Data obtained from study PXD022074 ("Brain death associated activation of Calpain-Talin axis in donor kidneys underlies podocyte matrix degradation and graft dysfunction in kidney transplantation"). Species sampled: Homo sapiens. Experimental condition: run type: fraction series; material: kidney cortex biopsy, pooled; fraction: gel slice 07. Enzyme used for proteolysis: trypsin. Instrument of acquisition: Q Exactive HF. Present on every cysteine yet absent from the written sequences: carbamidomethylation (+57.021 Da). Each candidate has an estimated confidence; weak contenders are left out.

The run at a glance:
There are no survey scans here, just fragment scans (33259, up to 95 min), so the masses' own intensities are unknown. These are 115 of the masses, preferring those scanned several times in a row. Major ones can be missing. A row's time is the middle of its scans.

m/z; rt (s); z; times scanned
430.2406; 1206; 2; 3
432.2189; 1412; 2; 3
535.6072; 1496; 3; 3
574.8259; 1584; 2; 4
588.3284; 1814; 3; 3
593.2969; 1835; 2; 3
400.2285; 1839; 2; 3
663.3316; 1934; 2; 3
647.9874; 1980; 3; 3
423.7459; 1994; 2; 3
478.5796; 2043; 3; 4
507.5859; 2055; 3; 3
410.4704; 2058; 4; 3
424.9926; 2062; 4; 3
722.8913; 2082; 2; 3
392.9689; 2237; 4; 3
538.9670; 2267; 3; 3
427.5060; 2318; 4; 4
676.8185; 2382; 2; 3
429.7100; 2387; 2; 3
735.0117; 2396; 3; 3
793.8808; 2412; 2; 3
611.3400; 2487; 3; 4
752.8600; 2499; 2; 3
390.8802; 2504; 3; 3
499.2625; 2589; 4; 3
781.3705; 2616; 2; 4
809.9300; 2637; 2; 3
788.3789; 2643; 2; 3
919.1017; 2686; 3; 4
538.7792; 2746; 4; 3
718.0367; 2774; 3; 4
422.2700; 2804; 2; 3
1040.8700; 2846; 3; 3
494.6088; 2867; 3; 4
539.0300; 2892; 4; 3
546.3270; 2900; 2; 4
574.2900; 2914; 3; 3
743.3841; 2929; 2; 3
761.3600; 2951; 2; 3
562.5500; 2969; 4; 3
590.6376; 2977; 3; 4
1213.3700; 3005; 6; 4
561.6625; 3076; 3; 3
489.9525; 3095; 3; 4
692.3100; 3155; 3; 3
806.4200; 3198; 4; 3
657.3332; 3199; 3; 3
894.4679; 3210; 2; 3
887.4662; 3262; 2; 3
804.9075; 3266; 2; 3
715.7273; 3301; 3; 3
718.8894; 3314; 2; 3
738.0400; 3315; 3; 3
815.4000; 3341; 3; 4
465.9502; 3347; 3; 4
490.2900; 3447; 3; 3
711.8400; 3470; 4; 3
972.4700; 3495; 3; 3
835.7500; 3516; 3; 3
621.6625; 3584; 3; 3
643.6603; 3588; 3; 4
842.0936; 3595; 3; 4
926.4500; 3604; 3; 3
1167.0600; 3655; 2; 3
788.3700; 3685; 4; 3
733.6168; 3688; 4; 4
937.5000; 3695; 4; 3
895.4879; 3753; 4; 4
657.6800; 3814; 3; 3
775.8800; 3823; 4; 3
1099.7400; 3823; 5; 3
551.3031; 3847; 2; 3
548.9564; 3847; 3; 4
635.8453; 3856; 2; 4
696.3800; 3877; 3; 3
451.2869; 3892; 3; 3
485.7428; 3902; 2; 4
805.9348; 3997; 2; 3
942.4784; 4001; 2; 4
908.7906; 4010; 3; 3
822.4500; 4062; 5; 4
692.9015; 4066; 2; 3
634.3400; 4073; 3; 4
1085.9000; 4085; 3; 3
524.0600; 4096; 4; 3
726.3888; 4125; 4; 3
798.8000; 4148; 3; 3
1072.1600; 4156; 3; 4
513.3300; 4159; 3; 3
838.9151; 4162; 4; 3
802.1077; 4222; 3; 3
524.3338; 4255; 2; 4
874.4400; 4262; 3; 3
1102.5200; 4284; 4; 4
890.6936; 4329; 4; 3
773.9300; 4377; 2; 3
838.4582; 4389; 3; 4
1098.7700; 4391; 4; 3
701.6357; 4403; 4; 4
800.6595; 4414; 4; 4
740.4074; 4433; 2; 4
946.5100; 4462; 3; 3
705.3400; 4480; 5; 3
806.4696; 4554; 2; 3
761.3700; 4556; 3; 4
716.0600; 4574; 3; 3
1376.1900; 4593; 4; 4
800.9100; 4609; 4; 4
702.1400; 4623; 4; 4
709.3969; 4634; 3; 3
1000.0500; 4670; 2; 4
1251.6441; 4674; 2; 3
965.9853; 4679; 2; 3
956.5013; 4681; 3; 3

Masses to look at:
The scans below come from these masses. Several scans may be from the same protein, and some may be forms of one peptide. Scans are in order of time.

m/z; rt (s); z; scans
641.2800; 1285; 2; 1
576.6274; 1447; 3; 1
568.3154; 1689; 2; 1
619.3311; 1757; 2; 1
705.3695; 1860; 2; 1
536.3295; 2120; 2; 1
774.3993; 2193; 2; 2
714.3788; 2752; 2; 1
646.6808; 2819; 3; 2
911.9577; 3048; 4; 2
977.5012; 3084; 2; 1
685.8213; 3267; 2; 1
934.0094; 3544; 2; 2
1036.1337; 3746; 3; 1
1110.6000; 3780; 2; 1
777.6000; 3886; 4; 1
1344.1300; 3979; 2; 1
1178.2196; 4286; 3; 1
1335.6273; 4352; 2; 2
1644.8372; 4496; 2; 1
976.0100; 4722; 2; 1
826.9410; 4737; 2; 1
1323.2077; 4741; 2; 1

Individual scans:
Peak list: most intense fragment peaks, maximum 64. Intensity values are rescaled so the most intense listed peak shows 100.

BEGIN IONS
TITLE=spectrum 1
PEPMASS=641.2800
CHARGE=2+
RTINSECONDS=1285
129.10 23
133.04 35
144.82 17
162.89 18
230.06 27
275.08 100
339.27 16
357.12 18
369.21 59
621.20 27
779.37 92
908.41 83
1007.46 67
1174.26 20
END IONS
Best candidate: CNVEGQCMRK
Reliability: highly likely
Peak annotations: 129.10 y1-18, 133.04 a1, 275.08 b2, 357.12 b3-17, 779.37 y6, 908.41 y7, 1007.46 y8

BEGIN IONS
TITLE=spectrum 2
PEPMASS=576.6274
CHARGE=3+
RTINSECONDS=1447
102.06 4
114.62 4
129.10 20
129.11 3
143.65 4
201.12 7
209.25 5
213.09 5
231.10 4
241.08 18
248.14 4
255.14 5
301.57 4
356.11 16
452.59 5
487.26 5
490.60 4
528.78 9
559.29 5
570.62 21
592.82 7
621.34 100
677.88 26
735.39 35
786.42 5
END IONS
Best candidate: EEDIGKNRAEVSQPR
Reliability: almost certain
Peak annotations: 102.06 a1, 129.11 imm R, 231.10 a2, 241.08 b2-18, 255.14 y2-17, 356.11 b3-18, 487.26 y4, 490.60 y13^3, 528.78 y9^2, 570.62 prec-18^3, 592.82 y10^2, 621.34 y11^2, 677.88 y12^2, 735.39 y13^2, 786.42 y7

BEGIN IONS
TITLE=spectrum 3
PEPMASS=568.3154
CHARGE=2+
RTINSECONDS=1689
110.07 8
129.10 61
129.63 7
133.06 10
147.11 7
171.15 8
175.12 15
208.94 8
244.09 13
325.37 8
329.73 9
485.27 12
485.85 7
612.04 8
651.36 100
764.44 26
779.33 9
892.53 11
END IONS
Best candidate: DQKLPHLER
Reliability: almost certain
Peak annotations: 110.07 imm H, 175.12 y1, 244.09 b2, 485.27 b4, 651.36 y5, 764.44 y6, 892.53 y7

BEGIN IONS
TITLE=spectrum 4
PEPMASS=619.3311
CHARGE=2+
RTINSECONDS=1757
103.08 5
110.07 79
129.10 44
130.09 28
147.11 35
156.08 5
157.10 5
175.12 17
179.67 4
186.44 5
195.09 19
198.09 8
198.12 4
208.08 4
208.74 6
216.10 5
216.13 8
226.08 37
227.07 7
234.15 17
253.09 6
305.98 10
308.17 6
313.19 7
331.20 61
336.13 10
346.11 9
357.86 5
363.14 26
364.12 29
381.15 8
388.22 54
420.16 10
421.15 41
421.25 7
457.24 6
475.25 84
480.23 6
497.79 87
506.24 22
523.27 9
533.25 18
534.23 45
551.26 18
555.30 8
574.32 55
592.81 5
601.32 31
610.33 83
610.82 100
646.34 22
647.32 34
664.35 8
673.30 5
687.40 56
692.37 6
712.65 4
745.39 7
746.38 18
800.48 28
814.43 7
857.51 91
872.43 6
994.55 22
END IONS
Best candidate: QDHGLIVSGPSK
Reliability: almost certain
Peak annotations: 110.07 imm H, 129.10 y1-18, 130.09 y1-17, 147.11 y1, 195.09 internal HG, 216.10 a2, 216.13 y2-18, 226.08 b2-18, 227.07 b2-17, 234.15 y2, 253.09 internal DH, 308.17 internal HGL, 313.19 y3-18, 331.20 y3, 363.14 b3-18, 364.12 b3-17, 381.15 b3, 388.22 y4, 420.16 b4-18, 421.15 b4-17, 457.24 y5-18, 475.25 y5, 497.79 y10^2, 533.25 b5-18, 534.23 b5-17, 551.26 b5, 555.30 y11^2, 574.32 y6, 610.33 prec-18^2, 610.82 prec-17^2, 646.34 b6-18, 647.32 b6-17, 687.40 y7, 745.39 b7-18, 746.38 b7-17, 800.48 y8, 857.51 y9

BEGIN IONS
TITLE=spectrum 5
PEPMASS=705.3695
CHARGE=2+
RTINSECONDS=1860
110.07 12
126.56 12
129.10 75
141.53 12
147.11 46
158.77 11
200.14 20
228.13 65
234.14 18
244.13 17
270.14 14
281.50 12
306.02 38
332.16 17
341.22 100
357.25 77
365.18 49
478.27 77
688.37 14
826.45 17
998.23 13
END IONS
Best candidate: KDPDQPADSVPLK
Reliability: highly likely
Peak annotations: 129.10 y1-18, 147.11 y1, 244.13 b2, 332.16 b6-18^2, 357.25 y3, 826.45 y8

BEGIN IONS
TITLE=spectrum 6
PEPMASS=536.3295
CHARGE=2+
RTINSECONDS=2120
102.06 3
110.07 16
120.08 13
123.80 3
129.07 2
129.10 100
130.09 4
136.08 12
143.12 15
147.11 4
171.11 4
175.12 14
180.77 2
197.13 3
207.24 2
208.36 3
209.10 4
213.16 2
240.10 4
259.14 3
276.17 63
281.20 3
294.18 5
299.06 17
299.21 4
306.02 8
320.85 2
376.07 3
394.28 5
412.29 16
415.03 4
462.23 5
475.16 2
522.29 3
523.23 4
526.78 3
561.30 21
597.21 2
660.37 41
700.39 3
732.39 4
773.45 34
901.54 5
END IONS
Best candidate: GIKLVVADTR
Reliability: almost certain
Peak annotations: 143.12 a2, 171.11 b2, 175.12 y1, 213.16 internal LV, 259.14 y2-17, 276.17 y2, 281.20 b3-18, 299.21 b3, 394.28 b4-18, 412.29 b4, 462.23 y4, 561.30 y5, 660.37 y6, 773.45 y7

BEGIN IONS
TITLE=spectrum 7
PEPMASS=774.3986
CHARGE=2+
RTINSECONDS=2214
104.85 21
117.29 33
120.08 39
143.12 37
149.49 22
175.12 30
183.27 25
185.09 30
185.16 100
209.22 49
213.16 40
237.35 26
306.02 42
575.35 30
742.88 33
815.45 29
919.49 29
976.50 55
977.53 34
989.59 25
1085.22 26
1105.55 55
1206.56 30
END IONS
Best candidate: VLETEGSQESTVIR
Reliability: highly likely
Peak annotations: 175.12 y1, 185.16 a2, 213.16 b2, 575.35 y5, 919.49 y8, 976.50 y9, 1105.55 y10

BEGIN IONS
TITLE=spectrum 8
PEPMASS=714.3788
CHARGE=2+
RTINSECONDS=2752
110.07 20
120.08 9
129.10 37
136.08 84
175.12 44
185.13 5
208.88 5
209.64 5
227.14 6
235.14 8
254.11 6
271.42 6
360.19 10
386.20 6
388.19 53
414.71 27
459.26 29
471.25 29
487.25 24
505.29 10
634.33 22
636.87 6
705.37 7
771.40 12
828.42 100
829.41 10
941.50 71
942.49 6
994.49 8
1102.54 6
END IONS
Best candidate: (-17.03)-QLYVLGHEAMKR
Reliability: almost certain
Peak annotations: 110.07 imm H, 136.08 imm Y, 175.12 y1, 360.19 a3, 386.20 y6^2, 388.19 b3, 414.71 y7^2, 459.26 a4, 471.25 y8^2, 487.25 b4, 505.29 y4, 634.33 y5, 705.37 prec-18^2, 771.40 y6, 828.42 y7, 941.50 y8, 994.49 b9

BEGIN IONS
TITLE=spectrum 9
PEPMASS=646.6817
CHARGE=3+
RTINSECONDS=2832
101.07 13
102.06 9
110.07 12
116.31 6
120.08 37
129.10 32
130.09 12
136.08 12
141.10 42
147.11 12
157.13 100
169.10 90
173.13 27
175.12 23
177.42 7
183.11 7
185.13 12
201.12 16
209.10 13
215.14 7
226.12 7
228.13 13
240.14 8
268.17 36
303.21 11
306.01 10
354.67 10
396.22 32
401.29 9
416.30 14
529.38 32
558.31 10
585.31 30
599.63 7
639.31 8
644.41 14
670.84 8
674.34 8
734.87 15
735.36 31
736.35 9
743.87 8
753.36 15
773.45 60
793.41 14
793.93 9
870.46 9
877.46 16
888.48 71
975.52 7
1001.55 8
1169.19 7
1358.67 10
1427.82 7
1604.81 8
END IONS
Best candidate: ALPAVQQN(+0.98)NLDEDLIRK
Reliability: more likely than not
Other possibilities: ALPAVQQ(+0.98)NNLDEDLIRK [less likely]; ALPAVQ(+0.98)QNNLDEDLIRK [less likely]; ALPAVQQNN(+0.98)LDEDLIRK [less likely]
The doubt is over which residue is modified.
Peak annotations (best match): 101.07 imm Q, 102.06 imm E, 129.10 y1-18, 130.09 y1-17, 141.10 internal PA-28, 147.11 y1, 157.13 a2, 169.10 internal PA, 185.13 b2, 228.13 internal VQ, 268.17 internal PAV, 303.21 y2, 396.22 internal PAVQ, 416.30 y3, 529.38 y4, 558.31 y9^2, 585.31 y15^3, 639.31 internal PAVQQN(+0.98), 644.41 y5, 670.84 y11-18^2, 734.87 y12-18^2, 735.36 y12-17^2, 743.87 y12^2, 773.45 y6, 793.41 y13^2, 870.46 y7-18, 877.46 y15^2, 888.48 y7

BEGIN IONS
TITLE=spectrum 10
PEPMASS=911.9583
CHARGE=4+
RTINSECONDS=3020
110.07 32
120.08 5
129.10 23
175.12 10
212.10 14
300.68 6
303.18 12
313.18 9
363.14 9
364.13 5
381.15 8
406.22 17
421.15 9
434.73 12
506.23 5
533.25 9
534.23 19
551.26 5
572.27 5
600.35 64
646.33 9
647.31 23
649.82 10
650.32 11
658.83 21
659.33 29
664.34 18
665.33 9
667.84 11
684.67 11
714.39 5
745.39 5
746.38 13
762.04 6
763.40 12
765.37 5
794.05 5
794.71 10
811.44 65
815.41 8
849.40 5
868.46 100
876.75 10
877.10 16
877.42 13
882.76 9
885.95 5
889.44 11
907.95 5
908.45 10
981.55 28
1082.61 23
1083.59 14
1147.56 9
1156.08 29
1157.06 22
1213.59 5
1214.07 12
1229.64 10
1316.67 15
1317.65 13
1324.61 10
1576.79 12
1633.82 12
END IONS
Best candidate: QDHGLIVSGPSKDPDLASGHGPYSFTLGPNPTVQR
Reliability: almost certain
Peak annotations: 110.07 imm H, 120.08 imm F, 175.12 y1, 212.10 internal PN, 300.68 y5^2, 303.18 y2, 313.18 internal PSK, 363.14 b3-18, 364.13 b3-17, 381.15 b3, 406.22 y7^2, 421.15 b4-17, 434.73 y8^2, 533.25 b5-18, 534.23 b5-17, 551.26 b5, 600.35 y5, 646.33 b6-18, 647.31 b6-17, 658.83 b13-18^2, 659.33 b13-17^2, 664.34 b6, 667.84 b13^2, 714.39 y6, 745.39 b7-18, 746.38 b7-17, 763.40 b7, 765.37 b15-17^2, 811.44 y7, 868.46 y8, 885.95 y16^2, 889.44 b9-18, 981.55 y9, 1082.61 y10, 1147.56 y22-17^2, 1156.08 y22^2, 1213.59 y23^2, 1229.64 y11, 1316.67 b13-18, 1317.65 b13-17, 1576.79 y14, 1633.82 y15

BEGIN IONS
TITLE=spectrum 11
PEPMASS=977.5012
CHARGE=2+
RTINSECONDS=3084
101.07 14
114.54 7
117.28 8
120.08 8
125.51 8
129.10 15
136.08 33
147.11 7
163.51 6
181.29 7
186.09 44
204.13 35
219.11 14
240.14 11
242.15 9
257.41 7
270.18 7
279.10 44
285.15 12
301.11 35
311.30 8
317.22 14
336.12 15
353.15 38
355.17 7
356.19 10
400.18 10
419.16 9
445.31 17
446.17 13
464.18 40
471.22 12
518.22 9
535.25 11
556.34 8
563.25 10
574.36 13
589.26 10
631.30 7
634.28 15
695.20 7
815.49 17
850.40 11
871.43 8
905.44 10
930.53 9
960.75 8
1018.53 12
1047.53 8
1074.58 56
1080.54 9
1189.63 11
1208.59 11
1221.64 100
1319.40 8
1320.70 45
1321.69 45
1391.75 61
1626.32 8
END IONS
Best candidate: YDGQVAVFGSDLQEKLGK
Reliability: almost certain
Peak annotations: 101.07 imm Q, 120.08 imm F, 129.10 y1-18, 136.08 imm Y, 147.11 y1, 186.09 internal GQ, 204.13 y2, 242.15 internal LQ, 279.10 b2, 285.15 internal GQV, 301.11 internal DGQ, 317.22 y3, 336.12 b3, 356.19 internal GQVA, 400.18 internal DGQV, 445.31 y4, 446.17 b4-18, 464.18 b4, 556.34 y5-18, 563.25 b5, 574.36 y5, 634.28 b6, 815.49 y7, 930.53 y8, 1074.58 y10, 1221.64 y11, 1320.70 y12, 1391.75 y13

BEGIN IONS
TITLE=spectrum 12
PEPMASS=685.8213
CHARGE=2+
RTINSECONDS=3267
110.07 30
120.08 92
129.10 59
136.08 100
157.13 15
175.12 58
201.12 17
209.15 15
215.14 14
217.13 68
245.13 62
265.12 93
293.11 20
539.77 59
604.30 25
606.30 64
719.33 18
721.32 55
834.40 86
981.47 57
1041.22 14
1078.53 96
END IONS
Best candidate: YEPFLDCALSR
Reliability: almost certain
Peak annotations: 120.08 imm F, 136.08 imm Y, 175.12 y1, 201.12 internal LS, 245.13 y2-17, 265.12 a2, 293.11 b2, 539.77 y9^2, 604.30 y10^2, 606.30 y5, 721.32 y6, 834.40 y7, 981.47 y8, 1078.53 y9

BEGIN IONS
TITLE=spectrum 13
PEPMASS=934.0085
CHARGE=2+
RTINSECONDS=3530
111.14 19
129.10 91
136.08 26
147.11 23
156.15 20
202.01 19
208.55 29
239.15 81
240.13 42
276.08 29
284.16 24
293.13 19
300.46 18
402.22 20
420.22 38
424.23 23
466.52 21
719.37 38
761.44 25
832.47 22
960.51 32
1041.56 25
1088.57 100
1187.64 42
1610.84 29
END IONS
Best candidate: QKYFLVGAGAIGCELLK
Reliability: almost certain
Peak annotations: 129.10 y1-18, 136.08 imm Y, 147.11 y1, 239.15 b2-18, 240.13 b2-17, 420.22 b3, 719.37 y6, 960.51 y9, 1088.57 y11, 1187.64 y12, 1610.84 y15

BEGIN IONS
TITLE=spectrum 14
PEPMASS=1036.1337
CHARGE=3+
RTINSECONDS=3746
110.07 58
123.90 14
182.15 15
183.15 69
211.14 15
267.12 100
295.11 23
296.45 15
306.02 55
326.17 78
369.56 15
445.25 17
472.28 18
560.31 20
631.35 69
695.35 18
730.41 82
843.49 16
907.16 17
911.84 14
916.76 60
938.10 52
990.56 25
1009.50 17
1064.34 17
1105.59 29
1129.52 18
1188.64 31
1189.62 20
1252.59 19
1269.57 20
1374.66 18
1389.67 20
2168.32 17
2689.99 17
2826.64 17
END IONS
Best candidate: MYPIDFEKDDDSNFHM(+15.99)DFIVAASNLR
Reliability: highly likely
Peak annotations: 110.07 imm H, 183.15 internal PI-28, 211.14 internal PI, 267.12 a2, 295.11 b2, 326.17 internal PID, 560.31 y5, 631.35 y6, 695.35 y12^2, 730.41 y7, 843.49 y8, 990.56 y9, 1105.59 y10, 1389.67 y12

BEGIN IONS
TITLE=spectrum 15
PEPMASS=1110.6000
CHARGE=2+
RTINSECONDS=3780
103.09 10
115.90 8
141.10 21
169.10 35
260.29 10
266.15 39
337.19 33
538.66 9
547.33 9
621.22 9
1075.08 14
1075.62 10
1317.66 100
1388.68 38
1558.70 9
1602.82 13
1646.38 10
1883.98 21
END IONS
Best candidate: APPAPALTLAPVPSQYLCTPR
Reliability: highly likely
Peak annotations: 141.10 a2, 169.10 b2, 266.15 b3, 337.19 b4, 1075.08 y20^2, 1317.66 y11, 1602.82 y14

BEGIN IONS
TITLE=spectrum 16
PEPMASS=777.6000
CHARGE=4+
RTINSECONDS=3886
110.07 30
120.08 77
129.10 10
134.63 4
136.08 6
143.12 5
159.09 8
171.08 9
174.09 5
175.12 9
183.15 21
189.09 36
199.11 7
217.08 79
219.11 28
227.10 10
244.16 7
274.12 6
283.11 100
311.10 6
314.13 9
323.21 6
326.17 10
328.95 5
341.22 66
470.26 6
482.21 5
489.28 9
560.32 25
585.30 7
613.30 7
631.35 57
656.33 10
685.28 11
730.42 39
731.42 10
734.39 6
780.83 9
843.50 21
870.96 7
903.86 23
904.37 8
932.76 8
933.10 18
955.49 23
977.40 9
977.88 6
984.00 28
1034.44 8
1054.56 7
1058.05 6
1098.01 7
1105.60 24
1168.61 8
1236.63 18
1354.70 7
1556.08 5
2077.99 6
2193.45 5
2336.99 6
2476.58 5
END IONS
Best candidate: M(+15.99)YPIDFEKDDDSNFHMDFIVAASNLR as its M+1 isotope
Reliability: about even
Other possibilities: M(+15.99)YPIDFEKDDDSN(+0.98)FHMDFIVAASNLR [less likely]
The extra dalton could be deamidation or an isotope peak.
Peak annotations (best match): 110.07 imm H, 120.08 imm F, 136.08 imm Y, 175.12 y1, 283.11 a2, 311.10 b2, 326.17 internal PID, 489.28 y4, 560.32 y5, 631.35 y6, 730.42 y7, 843.50 y8, 932.76 y24^3, 933.10 y24^3 isotope, 1098.01 y19^2, 1105.60 y10, 1236.63 y11

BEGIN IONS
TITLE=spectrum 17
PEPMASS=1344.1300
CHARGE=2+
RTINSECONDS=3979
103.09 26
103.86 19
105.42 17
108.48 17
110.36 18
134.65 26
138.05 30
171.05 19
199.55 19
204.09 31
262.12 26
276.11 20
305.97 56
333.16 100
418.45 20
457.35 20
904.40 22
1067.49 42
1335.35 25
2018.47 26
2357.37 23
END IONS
Best candidate: NFAMIGLGCGEGGEIIVTDM(+15.99)DTIEK as its M+1 isotope
Reliability: about even
Peak annotations: 262.12 b2, 333.16 b3, 1067.49 y9

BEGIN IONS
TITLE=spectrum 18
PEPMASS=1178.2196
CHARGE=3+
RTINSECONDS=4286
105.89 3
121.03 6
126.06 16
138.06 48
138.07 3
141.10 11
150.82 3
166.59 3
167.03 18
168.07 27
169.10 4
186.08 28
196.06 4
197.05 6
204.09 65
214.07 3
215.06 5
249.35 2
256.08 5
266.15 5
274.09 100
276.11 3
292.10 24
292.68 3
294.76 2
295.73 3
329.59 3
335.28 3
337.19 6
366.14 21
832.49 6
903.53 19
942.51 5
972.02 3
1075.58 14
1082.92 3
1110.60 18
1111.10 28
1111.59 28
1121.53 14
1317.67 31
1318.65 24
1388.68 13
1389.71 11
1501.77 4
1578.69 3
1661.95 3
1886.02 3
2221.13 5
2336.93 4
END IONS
Best candidate: none found

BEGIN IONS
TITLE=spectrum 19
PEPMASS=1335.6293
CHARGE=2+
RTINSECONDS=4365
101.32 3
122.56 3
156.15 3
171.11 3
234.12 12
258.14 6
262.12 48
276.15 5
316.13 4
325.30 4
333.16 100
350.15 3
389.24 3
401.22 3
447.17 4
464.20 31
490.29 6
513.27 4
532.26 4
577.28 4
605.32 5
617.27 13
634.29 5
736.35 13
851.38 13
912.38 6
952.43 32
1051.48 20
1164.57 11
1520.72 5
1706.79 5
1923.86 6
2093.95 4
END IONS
Best candidate: NFAMIGLGCGEGGEIIVTDMDTIEK
Reliability: almost certain
Peak annotations: 171.11 internal IG, 234.12 a2, 258.14 y2-18, 262.12 b2, 276.15 y2, 316.13 b3-17, 333.16 b3, 350.15 internal FAM, 389.24 y3, 447.17 b4-17, 464.20 b4, 490.29 y4, 577.28 b5, 605.32 y5, 617.27 b6-17, 634.29 b6, 736.35 y6, 851.38 y7, 952.43 y8, 1051.48 y9, 1164.57 y10, 1520.72 y14, 1706.79 y16, 1923.86 y18, 2093.95 y20

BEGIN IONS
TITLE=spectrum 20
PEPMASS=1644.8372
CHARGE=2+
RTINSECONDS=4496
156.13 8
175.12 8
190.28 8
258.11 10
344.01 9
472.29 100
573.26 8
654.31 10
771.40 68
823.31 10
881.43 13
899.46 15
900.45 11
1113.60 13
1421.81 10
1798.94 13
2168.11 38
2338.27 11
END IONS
Best candidate: LDQESYEASVPISAPAGSFLLTIQPSDPISR
Reliability: about even
Peak annotations: 175.12 y1, 258.11 internal QE, 472.29 y4, 573.26 b5, 771.40 y7, 899.46 y8, 1113.60 y10, 1798.94 y17

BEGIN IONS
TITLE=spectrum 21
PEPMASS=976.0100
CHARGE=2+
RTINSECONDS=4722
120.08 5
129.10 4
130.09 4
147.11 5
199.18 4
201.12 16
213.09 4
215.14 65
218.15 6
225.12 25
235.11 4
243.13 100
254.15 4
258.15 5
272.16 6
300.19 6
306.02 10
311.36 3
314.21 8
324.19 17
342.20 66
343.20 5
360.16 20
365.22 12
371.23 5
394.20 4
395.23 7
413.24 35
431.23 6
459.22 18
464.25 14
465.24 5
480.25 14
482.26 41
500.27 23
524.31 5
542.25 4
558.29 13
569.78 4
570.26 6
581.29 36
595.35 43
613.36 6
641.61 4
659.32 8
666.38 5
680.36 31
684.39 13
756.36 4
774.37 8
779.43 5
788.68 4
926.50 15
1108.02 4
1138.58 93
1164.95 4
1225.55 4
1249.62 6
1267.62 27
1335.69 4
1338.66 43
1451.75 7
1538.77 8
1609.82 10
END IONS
Best candidate: (+42.01)-SLVASLAEPDFVVTDFAK
Reliability: highly likely
Peak annotations: 120.08 imm F, 129.10 y1-18, 130.09 y1-17, 147.11 y1, 201.12 y2-17, 213.09 internal PD, 215.14 a2, 218.15 y2, 225.12 b2-18, 243.13 b2, 254.15 internal ASL-18, 258.15 internal VAS, 272.16 internal ASL, 300.19 internal VVT, 314.21 a3, 324.19 b3-18, 342.20 b3, 343.20 internal ASLA, 360.16 internal PDF, 365.22 y3, 371.23 internal LVAS, 395.23 b4-18, 413.24 b4, 459.22 internal PDFV, 480.25 y4, 482.26 b5-18, 500.27 b5, 558.29 internal PDFVV, 581.29 y5, 595.35 b6-18, 613.36 b6, 666.38 b7-18, 680.36 y6, 684.39 b7, 779.43 y7, 926.50 y8, 1138.58 y10, 1249.62 y11-18, 1267.62 y11, 1338.66 y12, 1451.75 y13, 1538.77 y14, 1609.82 y15

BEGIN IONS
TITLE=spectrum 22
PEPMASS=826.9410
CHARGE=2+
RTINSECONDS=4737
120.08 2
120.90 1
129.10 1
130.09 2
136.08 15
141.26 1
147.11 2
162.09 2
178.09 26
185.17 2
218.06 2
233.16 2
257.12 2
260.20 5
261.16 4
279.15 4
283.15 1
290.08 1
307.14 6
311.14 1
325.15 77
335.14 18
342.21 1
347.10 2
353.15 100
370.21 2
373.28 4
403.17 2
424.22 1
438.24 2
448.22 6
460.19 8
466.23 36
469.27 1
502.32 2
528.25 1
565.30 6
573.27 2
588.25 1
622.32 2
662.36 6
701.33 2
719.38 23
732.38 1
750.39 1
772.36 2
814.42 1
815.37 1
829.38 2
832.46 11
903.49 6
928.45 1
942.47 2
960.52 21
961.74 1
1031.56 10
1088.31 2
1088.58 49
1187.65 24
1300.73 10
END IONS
Relative to scan 13, the neutral mass is about 214.13 Da lighter. Recurring here: scan 13's y1, y6, y9, y11 and y12.
Best candidate: (+42.01)-YFLVGAGAIGCELLK
Reliability: highly likely
Peak annotations: 120.08 imm F, 129.10 y1-18, 130.09 y1-17, 136.08 imm Y, 147.11 y1, 178.09 a1, 218.06 internal GC, 233.16 internal FL-28, 257.12 internal GAGA, 260.20 y2, 261.16 internal FL, 290.08 internal CE, 325.15 a2, 335.14 b2-18, 347.10 internal GCE, 353.15 b2, 373.28 y3, 438.24 a3, 448.22 b3-18, 460.19 internal IGCE, 466.23 b3, 502.32 y4, 565.30 b4, 622.32 b5, 662.36 y5, 719.38 y6, 732.38 b7-18, 832.46 y7, 903.49 y8, 960.52 y9, 1031.56 y10, 1088.58 y11, 1187.65 y12, 1300.73 y13

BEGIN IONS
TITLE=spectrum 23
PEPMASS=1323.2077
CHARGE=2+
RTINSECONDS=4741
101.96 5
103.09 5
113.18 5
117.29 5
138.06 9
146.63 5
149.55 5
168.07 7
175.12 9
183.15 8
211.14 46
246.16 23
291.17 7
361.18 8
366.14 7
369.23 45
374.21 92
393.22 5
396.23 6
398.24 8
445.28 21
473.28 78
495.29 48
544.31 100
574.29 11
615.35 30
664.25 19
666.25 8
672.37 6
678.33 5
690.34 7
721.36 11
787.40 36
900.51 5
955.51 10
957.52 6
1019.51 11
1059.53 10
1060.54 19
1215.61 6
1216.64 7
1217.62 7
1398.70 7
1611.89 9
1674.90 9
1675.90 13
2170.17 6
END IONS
Best candidate: (+26.02)-LAYVAAGDLAPINAFIGGLAAQEVM(+15.99)K
Reliability: about even
Peak annotations: 183.15 a2, 211.14 b2, 374.21 b3, 393.22 y3, 396.23 internal APIN, 445.28 a4, 473.28 b4, 544.31 b5, 615.35 b6, 672.37 b7, 721.36 y6, 787.40 b8, 1019.51 y10, 1674.90 y16, 1675.90 y16 isotope

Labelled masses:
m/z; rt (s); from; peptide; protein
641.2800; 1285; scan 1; CNVEGQCMRK; CDH16
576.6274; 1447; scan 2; EEDIGKNRAEVSQPR; UBA1
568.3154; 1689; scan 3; DQKLPHLER; GART
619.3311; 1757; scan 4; QDHGLIVSGPSK; CDH16
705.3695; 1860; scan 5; KDPDQPADSVPLK; CDH16
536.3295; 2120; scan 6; GIKLVVADTR; UBA1
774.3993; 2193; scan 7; VLETEGSQESTVIR; CGNL1
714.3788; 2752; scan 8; (-17.03)-QLYVLGHEAMKR; UBA1
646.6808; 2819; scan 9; ALPAVQQN(+0.98)NLDEDLIRK (site uncertain); UBA1
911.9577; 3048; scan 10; QDHGLIVSGPSKDPDLASGHGPYSFTLGPNPTVQR; CDH16
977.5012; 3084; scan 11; YDGQVAVFGSDLQEKLGK; UBA1
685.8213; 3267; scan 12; YEPFLDCALSR; PIK3CB
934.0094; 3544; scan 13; QKYFLVGAGAIGCELLK; UBA1
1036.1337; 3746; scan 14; MYPIDFEKDDDSNFHM(+15.99)DFIVAASNLR; UBA1
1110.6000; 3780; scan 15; APPAPALTLAPVPSQYLCTPR; CDH16
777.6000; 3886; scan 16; M(+15.99)YPIDFEKDDDSNFHMDFIVAASNLR as its M+1 isotope (only a guess); UBA1, if the peptide is right
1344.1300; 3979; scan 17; NFAMIGLGCGEGGEIIVTDM(+15.99)DTIEK as its M+1 isotope (uncertain); UBA1, if the peptide is right
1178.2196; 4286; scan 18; not assigned; -
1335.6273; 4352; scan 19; NFAMIGLGCGEGGEIIVTDMDTIEK; UBA1
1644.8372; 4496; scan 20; LDQESYEASVPISAPAGSFLLTIQPSDPISR (uncertain); CDH16, if the peptide is right
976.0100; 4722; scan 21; (+42.01)-SLVASLAEPDFVVTDFAK; UBA1
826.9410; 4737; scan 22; (+42.01)-YFLVGAGAIGCELLK; UBA1
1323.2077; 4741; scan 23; (+26.02)-LAYVAAGDLAPINAFIGGLAAQEVM(+15.99)K (only a guess); UBA1, if the peptide is right

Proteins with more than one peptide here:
- Scans 1, 4, 5, 10 and 15: 5 peptides of Cadherin-16 (CDH16, O75309). These scans cover residues 659-714, 764-773 and 814-826 of its 829 residues. Scan 20 may belong here too.
- Scans 2, 6, 8, 9, 11, 13, 14, 19, 21 and 22: 10 peptides of Ubiquitin-like modifier-activating enzyme 1 (UBA1, P22314). These scans cover residues 58-69, 120-134, 183-192, 305-322, 369-385, 451-510 and 844-869 of its 1058 residues. Scans 16, 17 and 23 may belong here too.